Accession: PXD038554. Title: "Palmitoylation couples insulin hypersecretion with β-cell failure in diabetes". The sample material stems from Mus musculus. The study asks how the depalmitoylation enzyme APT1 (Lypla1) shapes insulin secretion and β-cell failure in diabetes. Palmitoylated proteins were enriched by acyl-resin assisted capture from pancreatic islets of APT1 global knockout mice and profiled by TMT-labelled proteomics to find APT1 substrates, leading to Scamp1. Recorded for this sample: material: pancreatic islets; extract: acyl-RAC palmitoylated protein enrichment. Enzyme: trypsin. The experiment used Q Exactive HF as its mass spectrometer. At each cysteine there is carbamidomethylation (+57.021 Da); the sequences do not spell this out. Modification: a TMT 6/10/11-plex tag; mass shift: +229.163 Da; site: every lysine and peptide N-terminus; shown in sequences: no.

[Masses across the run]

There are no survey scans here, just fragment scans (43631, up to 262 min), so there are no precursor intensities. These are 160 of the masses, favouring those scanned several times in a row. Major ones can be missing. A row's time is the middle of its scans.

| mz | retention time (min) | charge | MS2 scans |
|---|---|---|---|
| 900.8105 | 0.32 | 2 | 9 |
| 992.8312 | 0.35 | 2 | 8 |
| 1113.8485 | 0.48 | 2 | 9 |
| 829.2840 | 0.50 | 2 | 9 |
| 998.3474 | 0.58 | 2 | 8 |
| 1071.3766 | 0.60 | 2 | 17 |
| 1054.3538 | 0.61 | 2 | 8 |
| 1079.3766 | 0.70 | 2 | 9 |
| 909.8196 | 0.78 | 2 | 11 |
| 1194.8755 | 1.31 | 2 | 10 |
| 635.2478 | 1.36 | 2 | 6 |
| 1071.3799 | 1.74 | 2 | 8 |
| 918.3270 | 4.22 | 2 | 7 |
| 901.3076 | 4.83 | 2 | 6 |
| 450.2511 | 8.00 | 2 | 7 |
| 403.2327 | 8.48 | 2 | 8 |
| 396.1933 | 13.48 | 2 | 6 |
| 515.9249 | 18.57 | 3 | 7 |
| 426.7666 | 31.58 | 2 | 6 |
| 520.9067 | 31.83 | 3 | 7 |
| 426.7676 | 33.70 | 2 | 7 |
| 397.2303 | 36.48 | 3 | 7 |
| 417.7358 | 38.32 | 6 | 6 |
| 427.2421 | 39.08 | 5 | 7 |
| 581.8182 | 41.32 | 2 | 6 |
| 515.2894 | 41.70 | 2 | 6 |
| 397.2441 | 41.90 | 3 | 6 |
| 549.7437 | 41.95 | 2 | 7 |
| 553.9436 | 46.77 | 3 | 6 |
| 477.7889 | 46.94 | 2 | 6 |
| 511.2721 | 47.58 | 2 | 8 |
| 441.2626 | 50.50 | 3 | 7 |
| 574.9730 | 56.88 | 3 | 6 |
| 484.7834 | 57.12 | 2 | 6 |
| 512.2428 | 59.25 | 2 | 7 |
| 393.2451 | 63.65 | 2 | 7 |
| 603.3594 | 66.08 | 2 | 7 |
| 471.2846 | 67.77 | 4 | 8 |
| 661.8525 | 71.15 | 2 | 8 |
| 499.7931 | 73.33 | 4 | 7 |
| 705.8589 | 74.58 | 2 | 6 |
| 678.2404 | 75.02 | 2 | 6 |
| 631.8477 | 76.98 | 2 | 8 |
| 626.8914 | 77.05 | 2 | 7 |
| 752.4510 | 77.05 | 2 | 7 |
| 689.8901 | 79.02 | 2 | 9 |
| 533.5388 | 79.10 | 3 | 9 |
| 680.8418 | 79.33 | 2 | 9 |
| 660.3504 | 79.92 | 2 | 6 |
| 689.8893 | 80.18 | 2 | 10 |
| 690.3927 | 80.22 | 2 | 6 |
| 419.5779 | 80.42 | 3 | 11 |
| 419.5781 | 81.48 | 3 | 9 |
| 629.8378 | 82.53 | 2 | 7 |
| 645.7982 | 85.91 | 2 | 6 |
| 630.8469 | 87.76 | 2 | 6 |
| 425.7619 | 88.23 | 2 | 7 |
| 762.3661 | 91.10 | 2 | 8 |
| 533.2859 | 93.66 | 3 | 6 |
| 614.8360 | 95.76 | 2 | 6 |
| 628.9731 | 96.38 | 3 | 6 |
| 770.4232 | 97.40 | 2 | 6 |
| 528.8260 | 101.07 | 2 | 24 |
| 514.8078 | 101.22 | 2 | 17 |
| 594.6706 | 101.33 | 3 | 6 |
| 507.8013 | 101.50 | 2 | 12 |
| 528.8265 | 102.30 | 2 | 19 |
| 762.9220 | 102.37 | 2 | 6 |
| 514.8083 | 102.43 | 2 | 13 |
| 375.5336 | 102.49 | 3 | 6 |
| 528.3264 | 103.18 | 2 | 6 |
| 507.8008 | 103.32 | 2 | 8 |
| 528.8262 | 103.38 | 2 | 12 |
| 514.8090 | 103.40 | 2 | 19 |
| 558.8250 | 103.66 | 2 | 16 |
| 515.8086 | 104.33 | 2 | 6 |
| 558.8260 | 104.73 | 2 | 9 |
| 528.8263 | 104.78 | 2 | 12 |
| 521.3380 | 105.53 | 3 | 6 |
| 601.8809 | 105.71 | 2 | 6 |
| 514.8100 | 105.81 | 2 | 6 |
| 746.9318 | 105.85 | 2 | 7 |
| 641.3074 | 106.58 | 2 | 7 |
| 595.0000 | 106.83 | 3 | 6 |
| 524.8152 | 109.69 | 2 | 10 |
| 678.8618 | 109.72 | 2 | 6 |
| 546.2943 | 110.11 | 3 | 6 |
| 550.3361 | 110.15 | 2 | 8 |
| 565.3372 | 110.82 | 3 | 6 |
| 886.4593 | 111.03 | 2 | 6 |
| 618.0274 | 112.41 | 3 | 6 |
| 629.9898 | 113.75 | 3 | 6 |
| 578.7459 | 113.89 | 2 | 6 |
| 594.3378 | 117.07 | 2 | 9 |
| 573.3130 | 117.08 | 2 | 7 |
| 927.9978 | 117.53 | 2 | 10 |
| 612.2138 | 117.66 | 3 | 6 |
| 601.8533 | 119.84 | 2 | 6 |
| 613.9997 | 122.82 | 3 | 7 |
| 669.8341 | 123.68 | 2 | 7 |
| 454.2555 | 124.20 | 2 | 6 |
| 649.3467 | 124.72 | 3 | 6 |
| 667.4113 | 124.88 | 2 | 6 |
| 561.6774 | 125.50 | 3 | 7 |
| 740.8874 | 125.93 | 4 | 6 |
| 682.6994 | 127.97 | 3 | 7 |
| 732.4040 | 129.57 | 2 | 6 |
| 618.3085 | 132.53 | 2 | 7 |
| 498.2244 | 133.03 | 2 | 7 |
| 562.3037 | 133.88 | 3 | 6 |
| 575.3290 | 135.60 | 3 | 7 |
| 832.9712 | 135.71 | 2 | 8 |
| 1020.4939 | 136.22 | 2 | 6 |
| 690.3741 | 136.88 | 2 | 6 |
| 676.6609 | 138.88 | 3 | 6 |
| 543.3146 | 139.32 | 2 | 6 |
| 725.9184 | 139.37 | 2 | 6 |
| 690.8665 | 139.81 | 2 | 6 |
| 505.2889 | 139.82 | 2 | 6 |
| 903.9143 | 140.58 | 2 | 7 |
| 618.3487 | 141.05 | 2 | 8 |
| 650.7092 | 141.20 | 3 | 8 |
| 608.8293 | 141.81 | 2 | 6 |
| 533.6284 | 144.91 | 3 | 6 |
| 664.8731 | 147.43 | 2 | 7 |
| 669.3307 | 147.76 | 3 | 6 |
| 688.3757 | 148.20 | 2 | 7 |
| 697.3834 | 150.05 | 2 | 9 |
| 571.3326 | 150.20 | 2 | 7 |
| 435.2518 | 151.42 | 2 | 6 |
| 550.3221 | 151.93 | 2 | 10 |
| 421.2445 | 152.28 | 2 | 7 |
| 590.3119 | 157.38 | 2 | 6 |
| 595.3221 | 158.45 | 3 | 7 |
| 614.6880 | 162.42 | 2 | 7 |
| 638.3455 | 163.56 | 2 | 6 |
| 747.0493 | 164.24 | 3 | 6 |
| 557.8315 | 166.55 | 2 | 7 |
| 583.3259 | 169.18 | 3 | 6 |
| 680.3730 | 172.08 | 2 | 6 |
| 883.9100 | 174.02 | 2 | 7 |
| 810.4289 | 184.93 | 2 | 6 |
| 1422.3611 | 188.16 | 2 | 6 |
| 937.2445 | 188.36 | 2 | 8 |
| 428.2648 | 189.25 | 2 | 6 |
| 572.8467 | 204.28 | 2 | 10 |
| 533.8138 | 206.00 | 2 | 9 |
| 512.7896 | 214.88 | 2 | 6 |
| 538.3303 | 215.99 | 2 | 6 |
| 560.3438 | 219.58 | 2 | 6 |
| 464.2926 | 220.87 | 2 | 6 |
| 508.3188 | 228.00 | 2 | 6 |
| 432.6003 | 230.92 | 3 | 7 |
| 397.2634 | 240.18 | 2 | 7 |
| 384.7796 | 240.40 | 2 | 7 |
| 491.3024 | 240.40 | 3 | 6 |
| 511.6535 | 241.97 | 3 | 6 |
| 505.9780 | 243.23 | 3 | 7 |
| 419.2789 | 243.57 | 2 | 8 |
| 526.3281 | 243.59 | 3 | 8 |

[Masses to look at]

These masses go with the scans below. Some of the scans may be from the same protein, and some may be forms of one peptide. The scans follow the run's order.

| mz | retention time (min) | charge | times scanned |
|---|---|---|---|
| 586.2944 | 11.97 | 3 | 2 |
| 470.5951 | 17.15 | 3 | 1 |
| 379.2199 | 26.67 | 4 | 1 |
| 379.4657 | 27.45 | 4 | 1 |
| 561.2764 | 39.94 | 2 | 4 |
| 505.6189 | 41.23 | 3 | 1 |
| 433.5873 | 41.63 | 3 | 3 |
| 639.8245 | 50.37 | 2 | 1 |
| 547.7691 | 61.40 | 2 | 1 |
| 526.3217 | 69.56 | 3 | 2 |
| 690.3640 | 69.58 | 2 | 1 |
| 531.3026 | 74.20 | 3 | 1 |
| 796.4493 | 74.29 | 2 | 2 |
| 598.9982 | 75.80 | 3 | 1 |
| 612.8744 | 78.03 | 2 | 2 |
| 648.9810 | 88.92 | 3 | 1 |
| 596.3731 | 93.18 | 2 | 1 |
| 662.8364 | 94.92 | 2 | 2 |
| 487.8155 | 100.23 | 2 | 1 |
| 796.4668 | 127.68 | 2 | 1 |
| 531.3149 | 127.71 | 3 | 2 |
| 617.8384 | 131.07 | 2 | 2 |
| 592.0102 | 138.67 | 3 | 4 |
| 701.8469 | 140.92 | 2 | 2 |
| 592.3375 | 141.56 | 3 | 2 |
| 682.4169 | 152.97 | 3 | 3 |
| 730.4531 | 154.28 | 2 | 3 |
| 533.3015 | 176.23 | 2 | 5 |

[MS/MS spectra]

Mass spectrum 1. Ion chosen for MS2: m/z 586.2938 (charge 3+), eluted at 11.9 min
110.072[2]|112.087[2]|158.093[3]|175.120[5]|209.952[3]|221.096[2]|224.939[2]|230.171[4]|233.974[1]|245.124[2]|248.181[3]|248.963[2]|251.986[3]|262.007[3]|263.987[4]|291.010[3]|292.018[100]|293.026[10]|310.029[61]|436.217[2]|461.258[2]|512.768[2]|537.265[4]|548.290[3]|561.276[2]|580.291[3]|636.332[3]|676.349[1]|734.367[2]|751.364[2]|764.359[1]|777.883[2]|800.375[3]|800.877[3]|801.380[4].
Interpretation: SSGSQSSRDVTSSSR (prob. 90%)
Annotation:
110.072[2] "?"|112.087[2] "imm. R-17"|158.093[3] "y1-17"|175.120[5] "y1"|209.952[3] "?"|221.096[2] "?"|224.939[2] "?"|230.171[4] "cleaved tag"|233.974[1] "?"|245.124[2] "y2-17"|248.181[3] "?"|248.963[2] "?"|251.986[3] "?"|262.007[3] "?"|263.987[4] "?"|291.010[3] "?"|292.018[100] "?"|293.026[10] "?"|310.029[61] "?"|436.217[2] "y4"|461.258[2] "b3"|512.768[2] "?"|537.265[4] "y5"|548.290[3] "b4"|561.276[2] "b9(2+)"|580.291[3] "p-18(3+)"|636.332[3] "y6"|676.349[1] "b5"|734.367[2] "?"|751.364[2] "y7"|764.359[1] "?"|777.883[2] "?"|800.375[3] "?"|800.877[3] "?"|801.380[4] "?".

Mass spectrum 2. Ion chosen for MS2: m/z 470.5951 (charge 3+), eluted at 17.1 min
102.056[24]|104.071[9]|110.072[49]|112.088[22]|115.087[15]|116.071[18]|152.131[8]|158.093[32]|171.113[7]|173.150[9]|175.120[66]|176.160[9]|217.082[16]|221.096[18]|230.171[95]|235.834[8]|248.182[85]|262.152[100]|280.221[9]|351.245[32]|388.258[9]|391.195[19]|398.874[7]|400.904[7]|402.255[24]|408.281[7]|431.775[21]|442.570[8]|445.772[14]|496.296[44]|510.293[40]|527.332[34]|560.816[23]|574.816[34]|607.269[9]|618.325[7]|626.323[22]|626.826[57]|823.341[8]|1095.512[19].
Interpretation: KSESEESR (prob. 99%)
Annotation:
102.056[24] "imm. E"|104.071[9] "?"|110.072[49] "?"|112.088[22] "imm. R-17"|115.087[15] "?"|116.071[18] "?"|152.131[8] "?"|158.093[32] "y1-17"|171.113[7] "?"|173.150[9] "?"|175.120[66] "y1"|176.160[9] "?"|217.082[16] "?"|221.096[18] "?"|230.171[95] "cleaved tag"|235.834[8] "?"|248.182[85] "?"|262.152[100] "y2"|280.221[9] "?"|351.245[32] "?"|388.258[9] "?"|391.195[19] "y3"|398.874[7] "?"|400.904[7] "?"|402.255[24] "b3(2+)"|408.281[7] "?"|431.775[21] "?"|442.570[8] "?"|445.772[14] "b4(2+)"|496.296[44] "?"|510.293[40] "b5(2+)"|527.332[34] "?"|560.816[23] "?"|574.816[34] "b6(2+)"|607.269[9] "y5"|618.325[7] "b7(2+)"|626.323[22] "?"|626.826[57] "?"|823.341[8] "y7"|1095.512[19] "?".

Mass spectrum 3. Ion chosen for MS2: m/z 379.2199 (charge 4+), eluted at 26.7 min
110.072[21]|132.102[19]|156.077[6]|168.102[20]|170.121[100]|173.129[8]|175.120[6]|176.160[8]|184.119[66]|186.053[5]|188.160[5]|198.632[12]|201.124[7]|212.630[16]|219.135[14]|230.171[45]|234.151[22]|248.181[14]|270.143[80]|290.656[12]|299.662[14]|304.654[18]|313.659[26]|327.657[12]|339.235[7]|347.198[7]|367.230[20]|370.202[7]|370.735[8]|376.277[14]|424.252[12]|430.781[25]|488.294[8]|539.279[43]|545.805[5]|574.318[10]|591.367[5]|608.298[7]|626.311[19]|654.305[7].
Interpretation: HGDDLRNTK (prob. 99%)
Annotation:
110.072[21] "imm. H"|132.102[19] "?"|156.077[6] "?"|168.102[20] "?"|170.121[100] "?"|173.129[8] "?"|175.120[6] "?"|176.160[8] "?"|184.119[66] "b1(2+)"|186.053[5] "?"|188.160[5] "?"|198.632[12] "?"|201.124[7] "?"|212.630[16] "b2(2+)"|219.135[14] "?"|230.171[45] "cleaved tag"|234.151[22] "?"|248.181[14] "?"|270.143[80] "b3(2+)"|290.656[12] "?"|299.662[14] "?"|304.654[18] "?"|313.659[26] "?"|327.657[12] "b4(2+)"|339.235[7] "a1"|347.198[7] "?"|367.230[20] "b1"|370.202[7] "?"|370.735[8] "?"|376.277[14] "y1"|424.252[12] "b2"|430.781[25] "y5(2+)"|488.294[8] "y6(2+)"|539.279[43] "b3"|545.805[5] "y7(2+)"|574.318[10] "y8(2+)"|591.367[5] "y3"|608.298[7] "?"|626.311[19] "a4"|654.305[7] "b4".

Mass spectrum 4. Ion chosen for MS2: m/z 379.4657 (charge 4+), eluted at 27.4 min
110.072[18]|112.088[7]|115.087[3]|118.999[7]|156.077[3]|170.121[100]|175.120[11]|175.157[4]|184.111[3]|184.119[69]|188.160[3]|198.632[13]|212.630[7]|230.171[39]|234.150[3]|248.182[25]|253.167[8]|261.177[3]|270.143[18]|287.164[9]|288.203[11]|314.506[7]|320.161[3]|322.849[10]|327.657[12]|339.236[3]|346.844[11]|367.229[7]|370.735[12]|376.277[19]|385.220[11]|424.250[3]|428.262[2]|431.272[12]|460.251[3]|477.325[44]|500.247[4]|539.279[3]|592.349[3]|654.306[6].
Relative to scan 3, this peptide measures about 0.98 Da heavier. Shared peaks include scan 3's b1(2+), b2, b2(2+), b3, b3(2+), b4, b4(2+) and y1. Moved by the same mass, divided by the ion's charge: scan 3's y3 to 592.35, y5(2+) to 431.27.
Interpretation: HGDDLRN[Deamidated]TK (prob. 99%)
Annotation:
110.072[18] "imm. H"|112.088[7] "imm. R-17"|115.087[3] "?"|118.999[7] "?"|156.077[3] "?"|170.121[100] "?"|175.120[11] "?"|175.157[4] "?"|184.111[3] "?"|184.119[69] "b1(2+)"|188.160[3] "?"|198.632[13] "?"|212.630[7] "b2(2+)"|230.171[39] "cleaved tag"|234.150[3] "?"|248.182[25] "?"|253.167[8] "?"|261.177[3] "?"|270.143[18] "b3(2+)"|287.164[9] "?"|288.203[11] "?"|314.506[7] "?"|320.161[3] "?"|322.849[10] "?"|327.657[12] "b4(2+)"|339.236[3] "a1"|346.844[11] "b7(3+)"|367.229[7] "b1"|370.735[12] "?"|376.277[19] "y1"|385.220[11] "internal DLR"|424.250[3] "b2"|428.262[2] "?"|431.272[12] "y5(2+)"|460.251[3] "?"|477.325[44] "y2"|500.247[4] "internal DDLR"|539.279[3] "b3"|592.349[3] "y3"|654.306[6] "b4".

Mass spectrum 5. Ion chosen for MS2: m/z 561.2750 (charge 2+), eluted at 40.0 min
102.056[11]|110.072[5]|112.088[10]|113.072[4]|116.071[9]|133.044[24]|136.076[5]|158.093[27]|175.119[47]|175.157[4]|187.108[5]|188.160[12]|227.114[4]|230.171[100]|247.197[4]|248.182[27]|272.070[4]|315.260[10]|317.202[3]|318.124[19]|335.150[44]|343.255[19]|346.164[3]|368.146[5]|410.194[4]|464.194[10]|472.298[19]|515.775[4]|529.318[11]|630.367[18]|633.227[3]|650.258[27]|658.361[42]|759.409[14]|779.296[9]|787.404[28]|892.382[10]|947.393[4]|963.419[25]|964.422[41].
Interpretation: LEGEECR (prob. 99%)
Annotation:
102.056[11] "imm. E"|110.072[5] "?"|112.088[10] "imm. R-17"|113.072[4] "?"|116.071[9] "?"|133.044[24] "imm. C(cam)"|136.076[5] "?"|158.093[27] "y1-17"|175.119[47] "y1"|175.157[4] "?"|187.108[5] "?"|188.160[12] "?"|227.114[4] "?"|230.171[100] "cleaved tag"|247.197[4] "?"|248.182[27] "?"|272.070[4] "?"|315.260[10] "a1"|317.202[3] "?"|318.124[19] "y2-17"|335.150[44] "y2"|343.255[19] "b1"|346.164[3] "?"|368.146[5] "?"|410.194[4] "?"|464.194[10] "y3"|472.298[19] "b2"|515.775[4] "?"|529.318[11] "b3"|630.367[18] "a4"|633.227[3] "y5-17"|650.258[27] "y5"|658.361[42] "b4"|759.409[14] "a5"|779.296[9] "y6"|787.404[28] "b5"|892.382[10] "?"|947.393[4] "?"|963.419[25] "?"|964.422[41] "?".

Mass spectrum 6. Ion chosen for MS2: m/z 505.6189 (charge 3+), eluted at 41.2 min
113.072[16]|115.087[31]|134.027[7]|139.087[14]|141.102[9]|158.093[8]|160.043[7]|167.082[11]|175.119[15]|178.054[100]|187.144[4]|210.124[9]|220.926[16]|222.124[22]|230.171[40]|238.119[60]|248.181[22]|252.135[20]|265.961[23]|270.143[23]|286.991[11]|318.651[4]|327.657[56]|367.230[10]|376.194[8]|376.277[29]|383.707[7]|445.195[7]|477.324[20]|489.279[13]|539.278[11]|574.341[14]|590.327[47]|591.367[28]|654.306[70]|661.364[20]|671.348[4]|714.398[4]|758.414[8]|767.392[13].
Interpretation: HGDDLRNTK isolated at M+1 (prob. 60%); else HGDDLRN[Deamidated]TK (prob. 30%)
The extra dalton could be deamidation or an isotope peak.
Annotation (first sequence):
113.072[16] "?"|115.087[31] "?"|134.027[7] "?"|139.087[14] "?"|141.102[9] "?"|158.093[8] "?"|160.043[7] "?"|167.082[11] "?"|175.119[15] "?"|178.054[100] "?"|187.144[4] "?"|210.124[9] "?"|220.926[16] "?"|222.124[22] "?"|230.171[40] "cleaved tag"|238.119[60] "?"|248.181[22] "?"|252.135[20] "?"|265.961[23] "?"|270.143[23] "b3(2+)"|286.991[11] "?"|318.651[4] "b4-18(2+)"|327.657[56] "b4(2+)"|367.230[10] "b1"|376.194[8] "?"|376.277[29] "y1"|383.707[7] "?"|445.195[7] "?"|477.324[20] "y2"|489.279[13] "?"|539.278[11] "b3"|574.341[14] "y3-17"|590.327[47] "?"|591.367[28] "y3"|654.306[70] "b4"|661.364[20] "?"|671.348[4] "?"|714.398[4] "?"|758.414[8] "?"|767.392[13] "b5".

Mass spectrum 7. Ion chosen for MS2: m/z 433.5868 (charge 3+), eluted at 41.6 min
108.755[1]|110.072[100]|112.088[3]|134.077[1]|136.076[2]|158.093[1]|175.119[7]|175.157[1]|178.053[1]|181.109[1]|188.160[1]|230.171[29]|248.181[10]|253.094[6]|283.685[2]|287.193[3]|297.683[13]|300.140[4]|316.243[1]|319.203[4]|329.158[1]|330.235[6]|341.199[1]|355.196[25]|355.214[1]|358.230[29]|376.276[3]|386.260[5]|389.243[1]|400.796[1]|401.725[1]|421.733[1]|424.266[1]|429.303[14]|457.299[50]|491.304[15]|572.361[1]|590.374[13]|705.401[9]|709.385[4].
Interpretation: GAVHDVKD (prob. 99%)
Annotation:
108.755[1] "?"|110.072[100] "imm. H"|112.088[3] "?"|134.077[1] "?"|136.076[2] "?"|158.093[1] "?"|175.119[7] "?"|175.157[1] "?"|178.053[1] "?"|181.109[1] "?"|188.160[1] "?"|230.171[29] "cleaved tag"|248.181[10] "?"|253.094[6] "internal HD"|283.685[2] "?"|287.193[3] "b1"|297.683[13] "b4(2+)"|300.140[4] "?"|316.243[1] "?"|319.203[4] "?"|329.158[1] "?"|330.235[6] "a2"|341.199[1] "?"|355.196[25] "b5(2+)"|355.214[1] "?"|358.230[29] "b2"|376.276[3] "?"|386.260[5] "?"|389.243[1] "?"|400.796[1] "?"|401.725[1] "?"|421.733[1] "y5(2+)"|424.266[1] "?"|429.303[14] "a3"|457.299[50] "b3"|491.304[15] "y2"|572.361[1] "y3-18"|590.374[13] "y3"|705.401[9] "y4"|709.385[4] "b5".

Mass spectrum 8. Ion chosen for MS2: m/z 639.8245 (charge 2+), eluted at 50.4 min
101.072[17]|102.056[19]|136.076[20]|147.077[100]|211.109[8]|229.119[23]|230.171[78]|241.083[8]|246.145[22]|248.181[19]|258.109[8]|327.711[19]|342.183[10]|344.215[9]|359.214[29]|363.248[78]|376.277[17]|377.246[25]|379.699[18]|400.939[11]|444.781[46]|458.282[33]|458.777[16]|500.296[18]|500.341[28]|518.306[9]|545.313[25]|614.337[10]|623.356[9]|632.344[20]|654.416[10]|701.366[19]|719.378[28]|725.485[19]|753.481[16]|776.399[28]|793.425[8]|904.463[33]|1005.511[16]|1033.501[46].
Interpretation: unassigned

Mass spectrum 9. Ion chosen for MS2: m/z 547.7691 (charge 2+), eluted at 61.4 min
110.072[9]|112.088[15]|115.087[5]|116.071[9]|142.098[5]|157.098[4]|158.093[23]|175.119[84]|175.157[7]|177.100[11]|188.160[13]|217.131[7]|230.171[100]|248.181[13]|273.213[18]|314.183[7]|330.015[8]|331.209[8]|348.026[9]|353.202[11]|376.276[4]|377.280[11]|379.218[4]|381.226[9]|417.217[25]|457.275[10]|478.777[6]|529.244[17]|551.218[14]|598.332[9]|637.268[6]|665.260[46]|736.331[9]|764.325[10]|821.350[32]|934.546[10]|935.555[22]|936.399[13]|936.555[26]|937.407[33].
Interpretation: unassigned

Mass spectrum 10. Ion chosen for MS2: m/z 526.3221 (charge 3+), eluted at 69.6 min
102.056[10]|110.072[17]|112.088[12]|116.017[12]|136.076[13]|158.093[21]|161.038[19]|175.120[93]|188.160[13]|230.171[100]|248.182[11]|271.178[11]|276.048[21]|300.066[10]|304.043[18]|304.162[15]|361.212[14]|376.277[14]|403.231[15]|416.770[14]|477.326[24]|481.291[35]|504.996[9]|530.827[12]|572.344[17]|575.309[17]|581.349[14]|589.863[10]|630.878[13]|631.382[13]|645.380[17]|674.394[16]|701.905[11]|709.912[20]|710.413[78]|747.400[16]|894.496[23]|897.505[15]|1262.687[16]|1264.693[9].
Interpretation: SSAKEVTQLR (prob. 99%)
Annotation:
102.056[10] "imm. E"|110.072[17] "?"|112.088[12] "imm. R-17"|116.017[12] "?"|136.076[13] "?"|158.093[21] "y1-17"|161.038[19] "?"|175.120[93] "y1"|188.160[13] "?"|230.171[100] "cleaved tag"|248.182[11] "?"|271.178[11] "y2-17"|276.048[21] "?"|300.066[10] "?"|304.043[18] "?"|304.162[15] "?"|361.212[14] "?"|376.277[14] "?"|403.231[15] "?"|416.770[14] "b4(2+)"|477.326[24] "?"|481.291[35] "b5(2+)"|504.996[9] "?"|530.827[12] "b6(2+)"|572.344[17] "b7-18(2+)"|575.309[17] "?"|581.349[14] "b7(2+)"|589.863[10] "?"|630.878[13] "y9(2+)"|631.382[13] "y9(2+) isotope"|645.380[17] "b8(2+)"|674.394[16] "?"|701.905[11] "?"|709.912[20] "?"|710.413[78] "?"|747.400[16] "?"|894.496[23] "?"|897.505[15] "?"|1262.687[16] "?"|1264.693[9] "?".

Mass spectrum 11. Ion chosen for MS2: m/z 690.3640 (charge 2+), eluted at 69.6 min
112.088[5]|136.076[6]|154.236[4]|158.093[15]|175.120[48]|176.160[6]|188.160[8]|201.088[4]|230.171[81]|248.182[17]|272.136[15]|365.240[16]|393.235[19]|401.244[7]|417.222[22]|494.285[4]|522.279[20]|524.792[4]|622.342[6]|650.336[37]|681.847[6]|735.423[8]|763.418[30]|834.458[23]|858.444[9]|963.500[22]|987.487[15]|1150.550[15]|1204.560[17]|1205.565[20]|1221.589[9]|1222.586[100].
Interpretation: YEQLAEQNR (prob. 99%)
Annotation:
112.088[5] "imm. R-17"|136.076[6] "imm. Y"|154.236[4] "?"|158.093[15] "y1-17"|175.120[48] "y1"|176.160[6] "?"|188.160[8] "?"|201.088[4] "internal AE"|230.171[81] "cleaved tag"|248.182[17] "?"|272.136[15] "y2-17"|365.240[16] "a1"|393.235[19] "b1"|401.244[7] "?"|417.222[22] "y3"|494.285[4] "a2"|522.279[20] "b2"|524.792[4] "?"|622.342[6] "a3"|650.336[37] "b3"|681.847[6] "p-17(2+)"|735.423[8] "a4"|763.418[30] "b4"|834.458[23] "b5"|858.444[9] "y7"|963.500[22] "b6"|987.487[15] "y8"|1150.550[15] "?"|1204.560[17] "?"|1205.565[20] "?"|1221.589[9] "?"|1222.586[100] "?".

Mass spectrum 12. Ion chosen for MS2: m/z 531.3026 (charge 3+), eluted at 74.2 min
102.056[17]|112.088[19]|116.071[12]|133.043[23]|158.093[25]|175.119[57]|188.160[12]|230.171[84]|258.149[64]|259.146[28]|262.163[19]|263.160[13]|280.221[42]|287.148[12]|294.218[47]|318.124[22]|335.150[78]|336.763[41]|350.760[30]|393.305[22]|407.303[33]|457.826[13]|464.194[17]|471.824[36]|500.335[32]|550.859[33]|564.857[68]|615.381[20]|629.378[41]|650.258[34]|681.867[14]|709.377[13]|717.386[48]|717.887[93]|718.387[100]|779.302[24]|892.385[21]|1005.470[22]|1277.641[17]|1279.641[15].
Against scan 5, the neutral mass is about 470.35 Da heavier. Recurring here: that scan's y1, y2, y3, y5 and y6.
Interpretation: KLLEGEECR (prob. 99%)
Annotation:
102.056[17] "imm. E"|112.088[19] "imm. R-17"|116.071[12] "?"|133.043[23] "imm. C(cam)"|158.093[25] "y1-17"|175.119[57] "y1"|188.160[12] "?"|230.171[84] "cleaved tag"|258.149[64] "?"|259.146[28] "?"|262.163[19] "?"|263.160[13] "?"|280.221[42] "?"|287.148[12] "?"|294.218[47] "b1(2+)"|318.124[22] "y2-17"|335.150[78] "y2"|336.763[41] "?"|350.760[30] "b2(2+)"|393.305[22] "?"|407.303[33] "b3(2+)"|457.826[13] "?"|464.194[17] "y3"|471.824[36] "b4(2+)"|500.335[32] "b5(2+)"|550.859[33] "?"|564.857[68] "b6(2+)"|615.381[20] "?"|629.378[41] "b7(2+)"|650.258[34] "y5"|681.867[14] "?"|709.377[13] "?"|717.386[48] "?"|717.887[93] "?"|718.387[100] "?"|779.302[24] "y6"|892.385[21] "y7"|1005.470[22] "y8"|1277.641[17] "?"|1279.641[15] "?".

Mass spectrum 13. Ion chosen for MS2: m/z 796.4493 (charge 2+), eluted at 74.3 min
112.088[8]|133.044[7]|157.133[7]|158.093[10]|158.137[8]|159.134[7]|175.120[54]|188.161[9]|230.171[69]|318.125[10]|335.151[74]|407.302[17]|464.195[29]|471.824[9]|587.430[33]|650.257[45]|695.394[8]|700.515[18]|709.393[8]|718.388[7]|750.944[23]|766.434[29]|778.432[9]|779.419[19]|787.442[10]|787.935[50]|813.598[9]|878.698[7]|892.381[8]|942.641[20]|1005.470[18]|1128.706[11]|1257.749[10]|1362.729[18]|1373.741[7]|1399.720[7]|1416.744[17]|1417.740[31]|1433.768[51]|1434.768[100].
Same neutral mass as scan 12, in a different charge state and at about the same time. Shared peaks include that scan's b4(2+), y1, y2, y3, y5, y7 and y8.
Interpretation: KLLEGEECR (prob. 99%)
Annotation:
112.088[8] "imm. R-17"|133.044[7] "imm. C(cam)"|157.133[7] "?"|158.093[10] "y1-17"|158.137[8] "?"|159.134[7] "?"|175.120[54] "y1"|188.161[9] "?"|230.171[69] "cleaved tag"|318.125[10] "y2-17"|335.151[74] "y2"|407.302[17] "?"|464.195[29] "y3"|471.824[9] "b4(2+)"|587.430[33] "b1"|650.257[45] "y5"|695.394[8] "?"|700.515[18] "b2"|709.393[8] "b8(2+)"|718.388[7] "?"|750.944[23] "?"|766.434[29] "?"|778.432[9] "?"|779.419[19] "?"|787.442[10] "p-18(2+)"|787.935[50] "p-17(2+)"|813.598[9] "b3"|878.698[7] "?"|892.381[8] "y7"|942.641[20] "b4"|1005.470[18] "y8"|1128.706[11] "b6"|1257.749[10] "b7"|1362.729[18] "?"|1373.741[7] "?"|1399.720[7] "?"|1416.744[17] "?"|1417.740[31] "?"|1433.768[51] "?"|1434.768[100] "?".

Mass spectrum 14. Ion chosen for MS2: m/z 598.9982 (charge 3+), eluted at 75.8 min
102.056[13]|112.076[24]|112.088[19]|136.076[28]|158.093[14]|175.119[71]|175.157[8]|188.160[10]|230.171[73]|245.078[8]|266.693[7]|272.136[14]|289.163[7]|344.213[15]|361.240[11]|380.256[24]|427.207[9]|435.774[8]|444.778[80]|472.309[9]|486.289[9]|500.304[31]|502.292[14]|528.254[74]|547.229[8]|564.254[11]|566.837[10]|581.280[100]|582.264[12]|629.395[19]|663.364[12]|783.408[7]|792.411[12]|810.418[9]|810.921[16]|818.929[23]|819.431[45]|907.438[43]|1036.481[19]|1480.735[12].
Interpretation: FLRLEDFLDNQR (prob. 85%); else none of these (prob. 15%)
Annotation:
102.056[13] "imm. E"|112.076[24] "?"|112.088[19] "imm. R-17"|136.076[28] "?"|158.093[14] "y1-17"|175.119[71] "y1"|175.157[8] "?"|188.160[10] "?"|230.171[73] "cleaved tag"|245.078[8] "?"|266.693[7] "?"|272.136[14] "?"|289.163[7] "?"|344.213[15] "?"|361.240[11] "?"|380.256[24] "b4(2+)"|427.207[9] "?"|435.774[8] "b5-18(2+)"|444.778[80] "b5(2+)"|472.309[9] "b2-18"|486.289[9] "?"|500.304[31] "?"|502.292[14] "b6(2+)"|528.254[74] "?"|547.229[8] "?"|564.254[11] "?"|566.837[10] "?"|581.280[100] "?"|582.264[12] "?"|629.395[19] "b3-17"|663.364[12] "?"|783.408[7] "?"|792.411[12] "y6"|810.418[9] "?"|810.921[16] "b11(2+)"|818.929[23] "?"|819.431[45] "?"|907.438[43] "y7"|1036.481[19] "y8"|1480.735[12] "?".

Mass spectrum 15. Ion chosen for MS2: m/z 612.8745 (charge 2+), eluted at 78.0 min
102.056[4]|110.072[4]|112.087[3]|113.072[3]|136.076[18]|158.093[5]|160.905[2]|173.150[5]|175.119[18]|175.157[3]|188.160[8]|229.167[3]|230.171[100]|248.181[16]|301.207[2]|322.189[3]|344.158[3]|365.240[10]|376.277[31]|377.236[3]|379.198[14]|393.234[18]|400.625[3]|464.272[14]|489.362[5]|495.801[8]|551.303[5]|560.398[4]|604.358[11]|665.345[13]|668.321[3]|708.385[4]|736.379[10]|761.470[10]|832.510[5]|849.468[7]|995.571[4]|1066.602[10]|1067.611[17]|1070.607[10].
Interpretation: YASNAIK (prob. 99%)
Annotation:
102.056[4] "?"|110.072[4] "?"|112.087[3] "?"|113.072[3] "?"|136.076[18] "imm. Y"|158.093[5] "?"|160.905[2] "?"|173.150[5] "?"|175.119[18] "?"|175.157[3] "?"|188.160[8] "?"|229.167[3] "?"|230.171[100] "cleaved tag"|248.181[16] "?"|301.207[2] "?"|322.189[3] "?"|344.158[3] "internal ASNA"|365.240[10] "a1"|376.277[31] "y1"|377.236[3] "?"|379.198[14] "?"|393.234[18] "b1"|400.625[3] "?"|464.272[14] "b2"|489.362[5] "y2"|495.801[8] "?"|551.303[5] "b3"|560.398[4] "y3"|604.358[11] "p-17(2+)"|665.345[13] "b4"|668.321[3] "?"|708.385[4] "a5"|736.379[10] "b5"|761.470[10] "y5"|832.510[5] "y6"|849.468[7] "b6"|995.571[4] "?"|1066.602[10] "?"|1067.611[17] "?"|1070.607[10] "?".

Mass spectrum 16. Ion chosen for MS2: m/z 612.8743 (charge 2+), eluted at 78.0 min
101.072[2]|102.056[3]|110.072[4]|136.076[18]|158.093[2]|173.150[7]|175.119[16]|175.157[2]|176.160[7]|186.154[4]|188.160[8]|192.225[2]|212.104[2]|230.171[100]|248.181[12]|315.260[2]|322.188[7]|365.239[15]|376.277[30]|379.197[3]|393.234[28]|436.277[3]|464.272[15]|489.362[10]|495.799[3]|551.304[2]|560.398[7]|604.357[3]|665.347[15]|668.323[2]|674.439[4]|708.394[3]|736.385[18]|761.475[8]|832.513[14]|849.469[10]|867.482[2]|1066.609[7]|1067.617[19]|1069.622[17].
The same precursor as scan 15 and at about the same time. Recurring here: scan 15's b4, b5, b6, y1, y2, y3, y5 and y6.
Interpretation: YASNAIK (prob. 99%)
Annotation:
101.072[2] "?"|102.056[3] "?"|110.072[4] "?"|136.076[18] "imm. Y"|158.093[2] "?"|173.150[7] "?"|175.119[16] "?"|175.157[2] "?"|176.160[7] "?"|186.154[4] "?"|188.160[8] "?"|192.225[2] "?"|212.104[2] "?"|230.171[100] "cleaved tag"|248.181[12] "?"|315.260[2] "?"|322.188[7] "?"|365.239[15] "a1"|376.277[30] "y1"|379.197[3] "?"|393.234[28] "b1"|436.277[3] "a2"|464.272[15] "b2"|489.362[10] "y2"|495.799[3] "?"|551.304[2] "b3"|560.398[7] "y3"|604.357[3] "p-17(2+)"|665.347[15] "b4"|668.323[2] "?"|674.439[4] "y4"|708.394[3] "a5"|736.385[18] "b5"|761.475[8] "y5"|832.513[14] "y6"|849.469[10] "b6"|867.482[2] "?"|1066.609[7] "?"|1067.617[19] "?"|1069.622[17] "?".

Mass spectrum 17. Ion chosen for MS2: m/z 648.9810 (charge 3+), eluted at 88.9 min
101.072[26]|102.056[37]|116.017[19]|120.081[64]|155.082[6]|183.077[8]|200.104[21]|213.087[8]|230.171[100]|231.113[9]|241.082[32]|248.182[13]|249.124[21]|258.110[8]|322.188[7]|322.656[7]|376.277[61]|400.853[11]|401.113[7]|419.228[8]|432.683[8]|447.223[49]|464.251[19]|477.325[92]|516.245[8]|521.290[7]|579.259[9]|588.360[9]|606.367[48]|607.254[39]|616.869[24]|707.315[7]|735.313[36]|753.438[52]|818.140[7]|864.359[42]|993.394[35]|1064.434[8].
Interpretation: GCCQEEAQFETK (prob. 99%)
Annotation:
101.072[26] "imm. Q"|102.056[37] "imm. E"|116.017[19] "?"|120.081[64] "imm. F"|155.082[6] "?"|183.077[8] "?"|200.104[21] "internal AQ"|213.087[8] "?"|230.171[100] "cleaved tag"|231.113[9] "?"|241.082[32] "?"|248.182[13] "?"|249.124[21] "?"|258.110[8] "internal QE"|322.188[7] "?"|322.656[7] "?"|376.277[61] "y1"|400.853[11] "?"|401.113[7] "?"|419.228[8] "a2"|432.683[8] "?"|447.223[49] "b2"|464.251[19] "?"|477.325[92] "y2"|516.245[8] "?"|521.290[7] "?"|579.259[9] "a3"|588.360[9] "y3-18"|606.367[48] "y3"|607.254[39] "b3"|616.869[24] "?"|707.315[7] "a4"|735.313[36] "b4"|753.438[52] "y4"|818.140[7] "?"|864.359[42] "b5"|993.394[35] "b6"|1064.434[8] "b7".

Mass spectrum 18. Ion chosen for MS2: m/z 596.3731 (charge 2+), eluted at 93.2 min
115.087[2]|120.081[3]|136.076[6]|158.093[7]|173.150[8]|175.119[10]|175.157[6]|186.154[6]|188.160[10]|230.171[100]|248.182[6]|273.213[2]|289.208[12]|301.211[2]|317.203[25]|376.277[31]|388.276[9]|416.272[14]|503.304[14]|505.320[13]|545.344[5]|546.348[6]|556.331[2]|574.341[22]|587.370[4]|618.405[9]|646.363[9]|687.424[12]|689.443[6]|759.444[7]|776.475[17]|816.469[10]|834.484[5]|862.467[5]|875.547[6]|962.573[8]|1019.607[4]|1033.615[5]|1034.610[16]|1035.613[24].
Interpretation: SVSALEK (prob. 99%)
Annotation:
115.087[2] "?"|120.081[3] "?"|136.076[6] "?"|158.093[7] "?"|173.150[8] "?"|175.119[10] "?"|175.157[6] "?"|186.154[6] "?"|188.160[10] "?"|230.171[100] "cleaved tag"|248.182[6] "?"|273.213[2] "?"|289.208[12] "a1"|301.211[2] "?"|317.203[25] "b1"|376.277[31] "y1"|388.276[9] "a2"|416.272[14] "b2"|503.304[14] "b3"|505.320[13] "y2"|545.344[5] "?"|546.348[6] "a4"|556.331[2] "b4-18"|574.341[22] "b4"|587.370[4] "p-18(2+)"|618.405[9] "y3"|646.363[9] "?"|687.424[12] "b5"|689.443[6] "y4"|759.444[7] "y5-17"|776.475[17] "y5"|816.469[10] "b6"|834.484[5] "?"|862.467[5] "?"|875.547[6] "y6"|962.573[8] "?"|1019.607[4] "?"|1033.615[5] "?"|1034.610[16] "?"|1035.613[24] "?".

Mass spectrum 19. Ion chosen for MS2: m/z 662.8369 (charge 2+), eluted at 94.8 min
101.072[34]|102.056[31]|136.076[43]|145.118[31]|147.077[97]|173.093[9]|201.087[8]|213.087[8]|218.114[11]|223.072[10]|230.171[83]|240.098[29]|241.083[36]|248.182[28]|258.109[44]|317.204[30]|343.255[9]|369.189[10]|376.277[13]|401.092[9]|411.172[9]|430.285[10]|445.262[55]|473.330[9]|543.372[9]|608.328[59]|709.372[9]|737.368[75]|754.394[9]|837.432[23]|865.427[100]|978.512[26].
Interpretation: SQYEQLAEQ (prob. 99%)
Annotation:
101.072[34] "imm. Q"|102.056[31] "imm. E"|136.076[43] "imm. Y"|145.118[31] "?"|147.077[97] "y1"|173.093[9] "internal AE-28"|201.087[8] "internal AE"|213.087[8] "?"|218.114[11] "?"|223.072[10] "?"|230.171[83] "cleaved tag"|240.098[29] "?"|241.083[36] "?"|248.182[28] "?"|258.109[44] "y2-18"|317.204[30] "b1"|343.255[9] "?"|369.189[10] "?"|376.277[13] "?"|401.092[9] "?"|411.172[9] "?"|430.285[10] "?"|445.262[55] "b2"|473.330[9] "?"|543.372[9] "?"|608.328[59] "b3"|709.372[9] "a4"|737.368[75] "b4"|754.394[9] "?"|837.432[23] "a5"|865.427[100] "b5"|978.512[26] "b6".

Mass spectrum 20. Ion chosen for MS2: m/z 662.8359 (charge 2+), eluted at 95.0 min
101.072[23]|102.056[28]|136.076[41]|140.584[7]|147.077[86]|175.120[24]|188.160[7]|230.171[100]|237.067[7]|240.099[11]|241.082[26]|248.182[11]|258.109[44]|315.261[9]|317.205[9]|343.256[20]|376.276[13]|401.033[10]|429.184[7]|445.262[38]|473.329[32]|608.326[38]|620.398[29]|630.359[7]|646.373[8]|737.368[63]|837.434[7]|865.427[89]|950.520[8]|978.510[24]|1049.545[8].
Same precursor as scan 19 and at about the same time. The peaks in common include that scan's b1, b2, b3, b4, b5, b6 and y1.
Interpretation: SQYEQLAEQ (prob. 99%)
Annotation:
101.072[23] "imm. Q"|102.056[28] "imm. E"|136.076[41] "imm. Y"|140.584[7] "?"|147.077[86] "y1"|175.120[24] "?"|188.160[7] "?"|230.171[100] "cleaved tag"|237.067[7] "?"|240.099[11] "?"|241.082[26] "?"|248.182[11] "?"|258.109[44] "y2-18"|315.261[9] "?"|317.205[9] "b1"|343.256[20] "?"|376.276[13] "?"|401.033[10] "?"|429.184[7] "?"|445.262[38] "b2"|473.329[32] "?"|608.326[38] "b3"|620.398[29] "?"|630.359[7] "?"|646.373[8] "?"|737.368[63] "b4"|837.434[7] "a5"|865.427[89] "b5"|950.520[8] "a6"|978.510[24] "b6"|1049.545[8] "b7".

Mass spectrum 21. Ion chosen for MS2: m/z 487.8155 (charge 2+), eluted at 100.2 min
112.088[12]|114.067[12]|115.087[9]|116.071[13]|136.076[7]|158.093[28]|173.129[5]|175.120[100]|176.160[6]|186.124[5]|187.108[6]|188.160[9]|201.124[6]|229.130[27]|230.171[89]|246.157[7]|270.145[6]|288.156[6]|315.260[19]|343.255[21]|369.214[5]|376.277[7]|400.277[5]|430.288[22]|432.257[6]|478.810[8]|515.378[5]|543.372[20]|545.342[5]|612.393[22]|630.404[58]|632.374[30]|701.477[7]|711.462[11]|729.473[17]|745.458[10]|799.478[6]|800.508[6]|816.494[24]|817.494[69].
Interpretation: ISISVAR (prob. 99%)
Annotation:
112.088[12] "imm. R-17"|114.067[12] "?"|115.087[9] "?"|116.071[13] "?"|136.076[7] "?"|158.093[28] "y1-17"|173.129[5] "internal SI-28"|175.120[100] "y1"|176.160[6] "?"|186.124[5] "?"|187.108[6] "internal SV"|188.160[9] "?"|201.124[6] "internal SI"|229.130[27] "y2-17"|230.171[89] "cleaved tag"|246.157[7] "y2"|270.145[6] "internal SIS-18"|288.156[6] "internal SIS"|315.260[19] "a1"|343.255[21] "b1"|369.214[5] "?"|376.277[7] "?"|400.277[5] "?"|430.288[22] "b2"|432.257[6] "y4"|478.810[8] "p-18(2+)"|515.378[5] "a3"|543.372[20] "b3"|545.342[5] "y5"|612.393[22] "b4-18"|630.404[58] "b4"|632.374[30] "y6"|701.477[7] "a5"|711.462[11] "b5-18"|729.473[17] "b5"|745.458[10] "?"|799.478[6] "?"|800.508[6] "b6"|816.494[24] "?"|817.494[69] "?".

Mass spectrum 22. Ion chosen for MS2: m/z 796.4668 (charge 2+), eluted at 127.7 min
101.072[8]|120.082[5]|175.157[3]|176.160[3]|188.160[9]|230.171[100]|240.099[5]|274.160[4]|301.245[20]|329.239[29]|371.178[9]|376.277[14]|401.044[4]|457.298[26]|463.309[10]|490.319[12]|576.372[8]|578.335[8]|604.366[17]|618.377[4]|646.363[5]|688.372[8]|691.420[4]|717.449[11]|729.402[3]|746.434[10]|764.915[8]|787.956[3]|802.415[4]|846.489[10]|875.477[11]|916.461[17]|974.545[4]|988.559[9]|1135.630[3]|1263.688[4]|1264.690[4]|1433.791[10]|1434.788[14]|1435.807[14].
Interpretation: VQFLEQQNK (prob. 99%)
Annotation:
101.072[8] "imm. Q"|120.082[5] "imm. F"|175.157[3] "?"|176.160[3] "?"|188.160[9] "?"|230.171[100] "cleaved tag"|240.099[5] "?"|274.160[4] "?"|301.245[20] "a1"|329.239[29] "b1"|371.178[9] "?"|376.277[14] "y1"|401.044[4] "?"|457.298[26] "b2"|463.309[10] "?"|490.319[12] "y2"|576.372[8] "a3"|578.335[8] "?"|604.366[17] "b3"|618.377[4] "y3"|646.363[5] "?"|688.372[8] "?"|691.420[4] "?"|717.449[11] "b4"|729.402[3] "y4-17"|746.434[10] "y4"|764.915[8] "?"|787.956[3] "p-17(2+)"|802.415[4] "?"|846.489[10] "b5"|875.477[11] "y5"|916.461[17] "?"|974.545[4] "b6"|988.559[9] "y6"|1135.630[3] "y7"|1263.688[4] "y8"|1264.690[4] "y8 isotope"|1433.791[10] "?"|1434.788[14] "?"|1435.807[14] "?".

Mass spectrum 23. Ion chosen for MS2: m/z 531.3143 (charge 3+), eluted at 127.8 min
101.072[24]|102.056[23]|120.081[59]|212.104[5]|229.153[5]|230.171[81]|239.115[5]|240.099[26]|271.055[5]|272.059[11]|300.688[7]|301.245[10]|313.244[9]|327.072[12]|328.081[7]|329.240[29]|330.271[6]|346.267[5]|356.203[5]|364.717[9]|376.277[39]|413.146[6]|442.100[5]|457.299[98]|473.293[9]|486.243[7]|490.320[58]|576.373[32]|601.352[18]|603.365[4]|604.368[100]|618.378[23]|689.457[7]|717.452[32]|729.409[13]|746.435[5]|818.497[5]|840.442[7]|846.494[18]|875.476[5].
Same neutral mass as scan 22, in a different charge state and at about the same time. Recurring here: that scan's b3, b4, b5, y1, y2, y3, y4 and y5.
Interpretation: VQFLEQQNK (prob. 99%)
Annotation:
101.072[24] "imm. Q"|102.056[23] "imm. E"|120.081[59] "imm. F"|212.104[5] "?"|229.153[5] "?"|230.171[81] "cleaved tag"|239.115[5] "?"|240.099[26] "?"|271.055[5] "?"|272.059[11] "?"|300.688[7] "?"|301.245[10] "a1"|313.244[9] "?"|327.072[12] "?"|328.081[7] "?"|329.240[29] "b1"|330.271[6] "?"|346.267[5] "?"|356.203[5] "?"|364.717[9] "?"|376.277[39] "y1"|413.146[6] "?"|442.100[5] "?"|457.299[98] "b2"|473.293[9] "y2-17"|486.243[7] "?"|490.320[58] "y2"|576.373[32] "a3"|601.352[18] "y3-17"|603.365[4] "?"|604.368[100] "b3"|618.378[23] "y3"|689.457[7] "a4"|717.452[32] "b4"|729.409[13] "y4-17"|746.435[5] "y4"|818.497[5] "a5"|840.442[7] "?"|846.494[18] "b5"|875.476[5] "y5".

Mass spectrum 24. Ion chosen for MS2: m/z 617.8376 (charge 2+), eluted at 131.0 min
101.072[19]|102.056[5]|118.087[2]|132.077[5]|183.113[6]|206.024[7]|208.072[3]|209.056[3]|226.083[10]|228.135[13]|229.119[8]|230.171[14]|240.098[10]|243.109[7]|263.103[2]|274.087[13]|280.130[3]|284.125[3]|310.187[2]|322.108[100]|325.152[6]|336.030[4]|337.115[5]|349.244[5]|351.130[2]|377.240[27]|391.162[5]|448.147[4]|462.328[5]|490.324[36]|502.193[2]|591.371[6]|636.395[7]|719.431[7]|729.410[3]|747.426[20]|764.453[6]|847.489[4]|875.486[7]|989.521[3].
Interpretation: FLEQQNQV (prob. 99%)
Annotation:
101.072[19] "imm. Q"|102.056[5] "imm. E"|118.087[2] "y1"|132.077[5] "?"|183.113[6] "?"|206.024[7] "?"|208.072[3] "?"|209.056[3] "?"|226.083[10] "?"|228.135[13] "y2-18"|229.119[8] "y2-17"|230.171[14] "cleaved tag"|240.098[10] "?"|243.109[7] "?"|263.103[2] "?"|274.087[13] "?"|280.130[3] "?"|284.125[3] "?"|310.187[2] "?"|322.108[100] "?"|325.152[6] "?"|336.030[4] "?"|337.115[5] "?"|349.244[5] "a1"|351.130[2] "?"|377.240[27] "b1"|391.162[5] "?"|448.147[4] "?"|462.328[5] "a2"|490.324[36] "b2"|502.193[2] "?"|591.371[6] "a3"|636.395[7] "?"|719.431[7] "a4"|729.410[3] "b4-18"|747.426[20] "b4"|764.453[6] "?"|847.489[4] "a5"|875.486[7] "b5"|989.521[3] "b6".

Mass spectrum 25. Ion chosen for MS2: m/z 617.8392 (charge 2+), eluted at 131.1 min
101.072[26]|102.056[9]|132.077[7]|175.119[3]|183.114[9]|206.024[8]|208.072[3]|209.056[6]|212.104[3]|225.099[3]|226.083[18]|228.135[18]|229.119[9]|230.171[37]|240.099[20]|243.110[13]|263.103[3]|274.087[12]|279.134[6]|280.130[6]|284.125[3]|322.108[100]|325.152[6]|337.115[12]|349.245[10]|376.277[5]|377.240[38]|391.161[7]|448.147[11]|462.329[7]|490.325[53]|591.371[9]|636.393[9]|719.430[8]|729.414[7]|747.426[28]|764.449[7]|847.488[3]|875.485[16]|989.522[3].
The same precursor as scan 24 and at about the same time. The peaks in common include scan 24's b1, b2, b4, b5 and b6.
Interpretation: FLEQQNQV (prob. 98%)
Annotation:
101.072[26] "imm. Q"|102.056[9] "imm. E"|132.077[7] "?"|175.119[3] "?"|183.114[9] "?"|206.024[8] "?"|208.072[3] "?"|209.056[6] "?"|212.104[3] "?"|225.099[3] "?"|226.083[18] "?"|228.135[18] "y2-18"|229.119[9] "y2-17"|230.171[37] "cleaved tag"|240.099[20] "?"|243.110[13] "?"|263.103[3] "?"|274.087[12] "?"|279.134[6] "?"|280.130[6] "?"|284.125[3] "?"|322.108[100] "?"|325.152[6] "?"|337.115[12] "?"|349.245[10] "a1"|376.277[5] "?"|377.240[38] "b1"|391.161[7] "?"|448.147[11] "?"|462.329[7] "a2"|490.325[53] "b2"|591.371[9] "a3"|636.393[9] "?"|719.430[8] "a4"|729.414[7] "b4-18"|747.426[28] "b4"|764.449[7] "?"|847.488[3] "a5"|875.485[16] "b5"|989.522[3] "b6".

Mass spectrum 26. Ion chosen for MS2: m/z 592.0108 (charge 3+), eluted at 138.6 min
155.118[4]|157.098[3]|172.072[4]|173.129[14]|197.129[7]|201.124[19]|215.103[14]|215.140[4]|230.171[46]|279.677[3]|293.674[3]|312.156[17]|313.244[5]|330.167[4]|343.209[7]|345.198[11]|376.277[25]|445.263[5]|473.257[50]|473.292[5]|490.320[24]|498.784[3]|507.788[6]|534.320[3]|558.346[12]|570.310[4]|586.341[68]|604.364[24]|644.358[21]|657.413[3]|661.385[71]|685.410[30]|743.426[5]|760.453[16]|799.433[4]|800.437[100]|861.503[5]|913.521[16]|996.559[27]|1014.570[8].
Interpretation: DQIVDLTVGNNK (prob. 99%)
Annotation:
155.118[4] "?"|157.098[3] "internal VG"|172.072[4] "internal GN"|173.129[14] "internal TV-28"|197.129[7] "internal LT-18"|201.124[19] "internal TV"|215.103[14] "internal VD"|215.140[4] "internal LT"|230.171[46] "cleaved tag"|279.677[3] "?"|293.674[3] "?"|312.156[17] "internal DLT-18"|313.244[5] "?"|330.167[4] "internal DLT"|343.209[7] "?"|345.198[11] "b1"|376.277[25] "y1"|445.263[5] "a2"|473.257[50] "b2"|473.292[5] "y2-17"|490.320[24] "y2"|498.784[3] "?"|507.788[6] "?"|534.320[3] "?"|558.346[12] "a3"|570.310[4] "?"|586.341[68] "b3"|604.364[24] "y3"|644.358[21] "y4-17"|657.413[3] "a4"|661.385[71] "y4"|685.410[30] "b4"|743.426[5] "y5-17"|760.453[16] "y5"|799.433[4] "?"|800.437[100] "b5"|861.503[5] "y6"|913.521[16] "b6"|996.559[27] "b7-18"|1014.570[8] "b7".

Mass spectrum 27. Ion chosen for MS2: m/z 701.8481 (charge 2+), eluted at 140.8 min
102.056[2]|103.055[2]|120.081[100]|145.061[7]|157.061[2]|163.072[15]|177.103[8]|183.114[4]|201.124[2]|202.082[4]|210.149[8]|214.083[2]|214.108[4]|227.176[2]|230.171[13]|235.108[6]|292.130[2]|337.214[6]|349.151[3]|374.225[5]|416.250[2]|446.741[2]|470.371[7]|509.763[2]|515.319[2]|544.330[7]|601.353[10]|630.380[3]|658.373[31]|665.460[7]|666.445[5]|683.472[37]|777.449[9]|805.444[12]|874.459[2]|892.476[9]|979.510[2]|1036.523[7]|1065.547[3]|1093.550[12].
Interpretation: GSLGGGFSSGGFSG (prob. 99%)
Annotation:
102.056[2] "?"|103.055[2] "?"|120.081[100] "imm. F"|145.061[7] "y2-18"|157.061[2] "?"|163.072[15] "y2"|177.103[8] "?"|183.114[4] "internal SL-18"|201.124[2] "internal SL"|202.082[4] "internal SGG"|210.149[8] "?"|214.083[2] "?"|214.108[4] "?"|227.176[2] "?"|230.171[13] "cleaved tag"|235.108[6] "internal FS"|292.130[2] "y3-18"|337.214[6] "?"|349.151[3] "y4-18"|374.225[5] "b2"|416.250[2] "?"|446.741[2] "?"|470.371[7] "?"|509.763[2] "?"|515.319[2] "?"|544.330[7] "b4"|601.353[10] "b5"|630.380[3] "a6"|658.373[31] "b6"|665.460[7] "?"|666.445[5] "?"|683.472[37] "?"|777.449[9] "a7"|805.444[12] "b7"|874.459[2] "b8-18"|892.476[9] "b8"|979.510[2] "b9"|1036.523[7] "b10"|1065.547[3] "?"|1093.550[12] "b11".

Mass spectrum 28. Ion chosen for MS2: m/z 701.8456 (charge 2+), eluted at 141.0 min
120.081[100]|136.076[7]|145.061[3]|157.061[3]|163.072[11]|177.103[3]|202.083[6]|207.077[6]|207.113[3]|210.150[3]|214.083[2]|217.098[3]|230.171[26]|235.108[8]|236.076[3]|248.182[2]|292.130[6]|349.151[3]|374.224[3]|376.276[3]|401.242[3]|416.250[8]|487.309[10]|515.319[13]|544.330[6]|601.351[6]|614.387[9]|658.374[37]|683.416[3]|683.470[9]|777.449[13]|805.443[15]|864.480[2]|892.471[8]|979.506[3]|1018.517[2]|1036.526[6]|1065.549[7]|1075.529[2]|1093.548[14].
The same precursor as scan 27 and at about the same time. The peaks in common include scan 27's b5, b6, b7, b8, b9, b10, b11 and y2.
Interpretation: GSLGGGFSSGGFSG (prob. 99%)
Annotation:
120.081[100] "imm. F"|136.076[7] "?"|145.061[3] "y2-18"|157.061[3] "?"|163.072[11] "y2"|177.103[3] "?"|202.083[6] "internal SGG"|207.077[6] "?"|207.113[3] "internal FS-28"|210.150[3] "?"|214.083[2] "?"|217.098[3] "internal FS-18"|230.171[26] "cleaved tag"|235.108[8] "internal FS"|236.076[3] "?"|248.182[2] "?"|292.130[6] "y3-18"|349.151[3] "y4-18"|374.224[3] "b2"|376.276[3] "?"|401.242[3] "?"|416.250[8] "?"|487.309[10] "b3"|515.319[13] "?"|544.330[6] "b4"|601.351[6] "b5"|614.387[9] "?"|658.374[37] "b6"|683.416[3] "?"|683.470[9] "?"|777.449[13] "a7"|805.443[15] "b7"|864.480[2] "a8"|892.471[8] "b8"|979.506[3] "b9"|1018.517[2] "b10-18"|1036.526[6] "b10"|1065.549[7] "a11"|1075.529[2] "b11-18"|1093.548[14] "b11".

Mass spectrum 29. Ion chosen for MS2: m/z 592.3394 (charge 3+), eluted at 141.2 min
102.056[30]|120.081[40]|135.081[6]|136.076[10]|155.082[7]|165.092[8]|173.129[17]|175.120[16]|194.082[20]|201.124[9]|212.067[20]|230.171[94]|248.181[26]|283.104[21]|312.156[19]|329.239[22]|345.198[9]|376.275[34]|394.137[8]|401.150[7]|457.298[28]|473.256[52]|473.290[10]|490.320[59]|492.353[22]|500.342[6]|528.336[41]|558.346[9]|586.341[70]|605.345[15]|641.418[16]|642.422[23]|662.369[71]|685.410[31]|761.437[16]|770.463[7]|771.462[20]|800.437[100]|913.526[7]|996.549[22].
Relative to scan 26, the neutral mass is about 0.99 Da heavier. Shared peaks include that scan's b1, b2, b3, b4, b5, b6, y1 and y2. Shifted by that mass: that scan's y3 to 605.35, y4 to 662.37, y5 to 761.44.
Interpretation: DQIVDLTVGN[Deamidated]NK (prob. 99%)
Annotation:
102.056[30] "?"|120.081[40] "?"|135.081[6] "?"|136.076[10] "?"|155.082[7] "?"|165.092[8] "?"|173.129[17] "internal TV-28"|175.120[16] "?"|194.082[20] "?"|201.124[9] "internal TV"|212.067[20] "?"|230.171[94] "cleaved tag"|248.181[26] "?"|283.104[21] "?"|312.156[19] "?"|329.239[22] "?"|345.198[9] "b1"|376.275[34] "y1"|394.137[8] "?"|401.150[7] "?"|457.298[28] "?"|473.256[52] "b2"|473.290[10] "y2-17"|490.320[59] "y2"|492.353[22] "?"|500.342[6] "?"|528.336[41] "?"|558.346[9] "a3"|586.341[70] "b3"|605.345[15] "y3"|641.418[16] "?"|642.422[23] "?"|662.369[71] "y4"|685.410[31] "b4"|761.437[16] "y5"|770.463[7] "?"|771.462[20] "?"|800.437[100] "b5"|913.526[7] "b6"|996.549[22] "b7-18".

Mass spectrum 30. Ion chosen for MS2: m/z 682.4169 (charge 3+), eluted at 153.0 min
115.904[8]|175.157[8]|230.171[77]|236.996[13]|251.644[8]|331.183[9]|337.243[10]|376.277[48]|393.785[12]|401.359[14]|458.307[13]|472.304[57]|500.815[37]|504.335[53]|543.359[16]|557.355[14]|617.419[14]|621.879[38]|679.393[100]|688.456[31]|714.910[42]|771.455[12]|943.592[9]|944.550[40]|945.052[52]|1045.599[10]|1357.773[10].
Interpretation: NKLEGLEDALQK (prob. 99%)
Annotation:
115.904[8] "?"|175.157[8] "?"|230.171[77] "cleaved tag"|236.996[13] "?"|251.644[8] "?"|331.183[9] "?"|337.243[10] "?"|376.277[48] "y1"|393.785[12] "?"|401.359[14] "?"|458.307[13] "?"|472.304[57] "b4(2+)"|500.815[37] "b5(2+)"|504.335[53] "y2"|543.359[16] "?"|557.355[14] "b6(2+)"|617.419[14] "y3"|621.879[38] "b7(2+)"|679.393[100] "b8(2+)"|688.456[31] "y4"|714.910[42] "b9(2+)"|771.455[12] "b10(2+)"|943.592[9] "b4"|944.550[40] "?"|945.052[52] "?"|1045.599[10] "?"|1357.773[10] "b8".

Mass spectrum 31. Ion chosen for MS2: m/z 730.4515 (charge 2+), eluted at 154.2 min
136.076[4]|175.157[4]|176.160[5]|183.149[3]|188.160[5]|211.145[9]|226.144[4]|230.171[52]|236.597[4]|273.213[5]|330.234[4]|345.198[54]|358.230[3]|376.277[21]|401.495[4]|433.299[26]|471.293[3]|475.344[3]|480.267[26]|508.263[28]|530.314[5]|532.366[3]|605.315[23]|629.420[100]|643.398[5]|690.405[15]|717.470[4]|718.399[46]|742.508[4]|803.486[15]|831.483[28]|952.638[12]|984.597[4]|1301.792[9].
Interpretation: DYPLIPVGK (prob. 99%)
Annotation:
136.076[4] "imm. Y"|175.157[4] "?"|176.160[5] "?"|183.149[3] "internal PL-28"|188.160[5] "?"|211.145[9] "internal PL"|226.144[4] "?"|230.171[52] "cleaved tag"|236.597[4] "?"|273.213[5] "?"|330.234[4] "?"|345.198[54] "b1"|358.230[3] "?"|376.277[21] "y1"|401.495[4] "?"|433.299[26] "y2"|471.293[3] "?"|475.344[3] "?"|480.267[26] "a2"|508.263[28] "b2"|530.314[5] "?"|532.366[3] "y3"|605.315[23] "b3"|629.420[100] "y4"|643.398[5] "?"|690.405[15] "a4"|717.470[4] "?"|718.399[46] "b4"|742.508[4] "y5"|803.486[15] "a5"|831.483[28] "b5"|952.638[12] "y7"|984.597[4] "?"|1301.792[9] "?".

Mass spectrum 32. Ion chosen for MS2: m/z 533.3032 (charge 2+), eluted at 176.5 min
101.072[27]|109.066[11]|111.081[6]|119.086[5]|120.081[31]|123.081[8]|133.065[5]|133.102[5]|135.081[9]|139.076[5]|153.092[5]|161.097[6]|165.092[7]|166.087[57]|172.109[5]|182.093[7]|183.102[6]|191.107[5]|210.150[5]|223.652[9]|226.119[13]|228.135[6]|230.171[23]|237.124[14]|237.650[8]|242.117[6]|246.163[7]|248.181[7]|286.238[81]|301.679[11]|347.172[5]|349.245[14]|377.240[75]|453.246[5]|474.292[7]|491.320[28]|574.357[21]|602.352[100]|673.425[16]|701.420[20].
Interpretation: FPQVQAF (prob. 99%)
Annotation:
101.072[27] "imm. Q"|109.066[11] "?"|111.081[6] "?"|119.086[5] "?"|120.081[31] "imm. F"|123.081[8] "?"|133.065[5] "?"|133.102[5] "?"|135.081[9] "?"|139.076[5] "?"|153.092[5] "?"|161.097[6] "?"|165.092[7] "?"|166.087[57] "y1"|172.109[5] "?"|182.093[7] "?"|183.102[6] "?"|191.107[5] "?"|210.150[5] "?"|223.652[9] "?"|226.119[13] "internal PQ"|228.135[6] "internal QV"|230.171[23] "cleaved tag"|237.124[14] "y2"|237.650[8] "?"|242.117[6] "?"|246.163[7] "?"|248.181[7] "?"|286.238[81] "?"|301.679[11] "?"|347.172[5] "y3-18"|349.245[14] "a1"|377.240[75] "b1"|453.246[5] "internal PQVQ"|474.292[7] "b2"|491.320[28] "?"|574.357[21] "a3"|602.352[100] "b3"|673.425[16] "a4"|701.420[20] "b4".

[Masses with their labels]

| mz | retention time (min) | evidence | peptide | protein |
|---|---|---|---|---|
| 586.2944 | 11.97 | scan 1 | SSGSQSSRDVTSSSR | - |
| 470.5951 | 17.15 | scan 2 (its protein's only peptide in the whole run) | KSESEESR | Gpr39 (rests on one peptide) |
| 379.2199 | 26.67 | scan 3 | HGDDLRNTK | - |
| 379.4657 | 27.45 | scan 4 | HGDDLRN[Deamidated]TK | - |
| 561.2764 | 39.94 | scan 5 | LEGEECR | - |
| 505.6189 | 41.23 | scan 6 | HGDDLRNTK isolated at M+1 (uncertain) | - |
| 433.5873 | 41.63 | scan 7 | GAVHDVKD | - |
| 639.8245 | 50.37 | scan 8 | unlabelled | - |
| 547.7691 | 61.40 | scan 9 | unlabelled | - |
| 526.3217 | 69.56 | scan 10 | SSAKEVTQLR | - |
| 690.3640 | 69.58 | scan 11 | YEQLAEQNR | - |
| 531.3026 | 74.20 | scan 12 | KLLEGEECR | - |
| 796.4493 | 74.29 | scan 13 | KLLEGEECR | - |
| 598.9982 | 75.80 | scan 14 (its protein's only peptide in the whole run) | FLRLEDFLDNQR | Pkn2 (rests on one peptide) |
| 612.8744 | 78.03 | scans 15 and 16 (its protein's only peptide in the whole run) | YASNAIK | Atp8b1 (rests on one peptide) |
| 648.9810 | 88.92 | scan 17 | GCCQEEAQFETK | Selenof |
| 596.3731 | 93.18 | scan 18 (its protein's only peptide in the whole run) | SVSALEK | MLV-related proviral Env polyprotein (P10404) (rests on one peptide) |
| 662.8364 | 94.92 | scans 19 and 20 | SQYEQLAEQ | - |
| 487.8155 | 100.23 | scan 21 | ISISVAR | - |
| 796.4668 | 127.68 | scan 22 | VQFLEQQNK | - |
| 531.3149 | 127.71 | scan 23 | VQFLEQQNK | - |
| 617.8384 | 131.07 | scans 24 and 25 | FLEQQNQV | - |
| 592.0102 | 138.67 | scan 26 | DQIVDLTVGNNK | - |
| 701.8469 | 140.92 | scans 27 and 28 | GSLGGGFSSGGFSG | - |
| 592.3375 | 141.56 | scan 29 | DQIVDLTVGN[Deamidated]NK | - |
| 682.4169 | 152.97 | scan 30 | NKLEGLEDALQK | - |
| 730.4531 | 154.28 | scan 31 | DYPLIPVGK | - |
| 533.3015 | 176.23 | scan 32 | FPQVQAF | Selenof |

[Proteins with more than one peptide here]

- Scans 17 and 32: 2 peptides of Selenoprotein F (Selenof, Q9ERR7). These scans cover residues 69-80 and 98-104 of its 162 residues.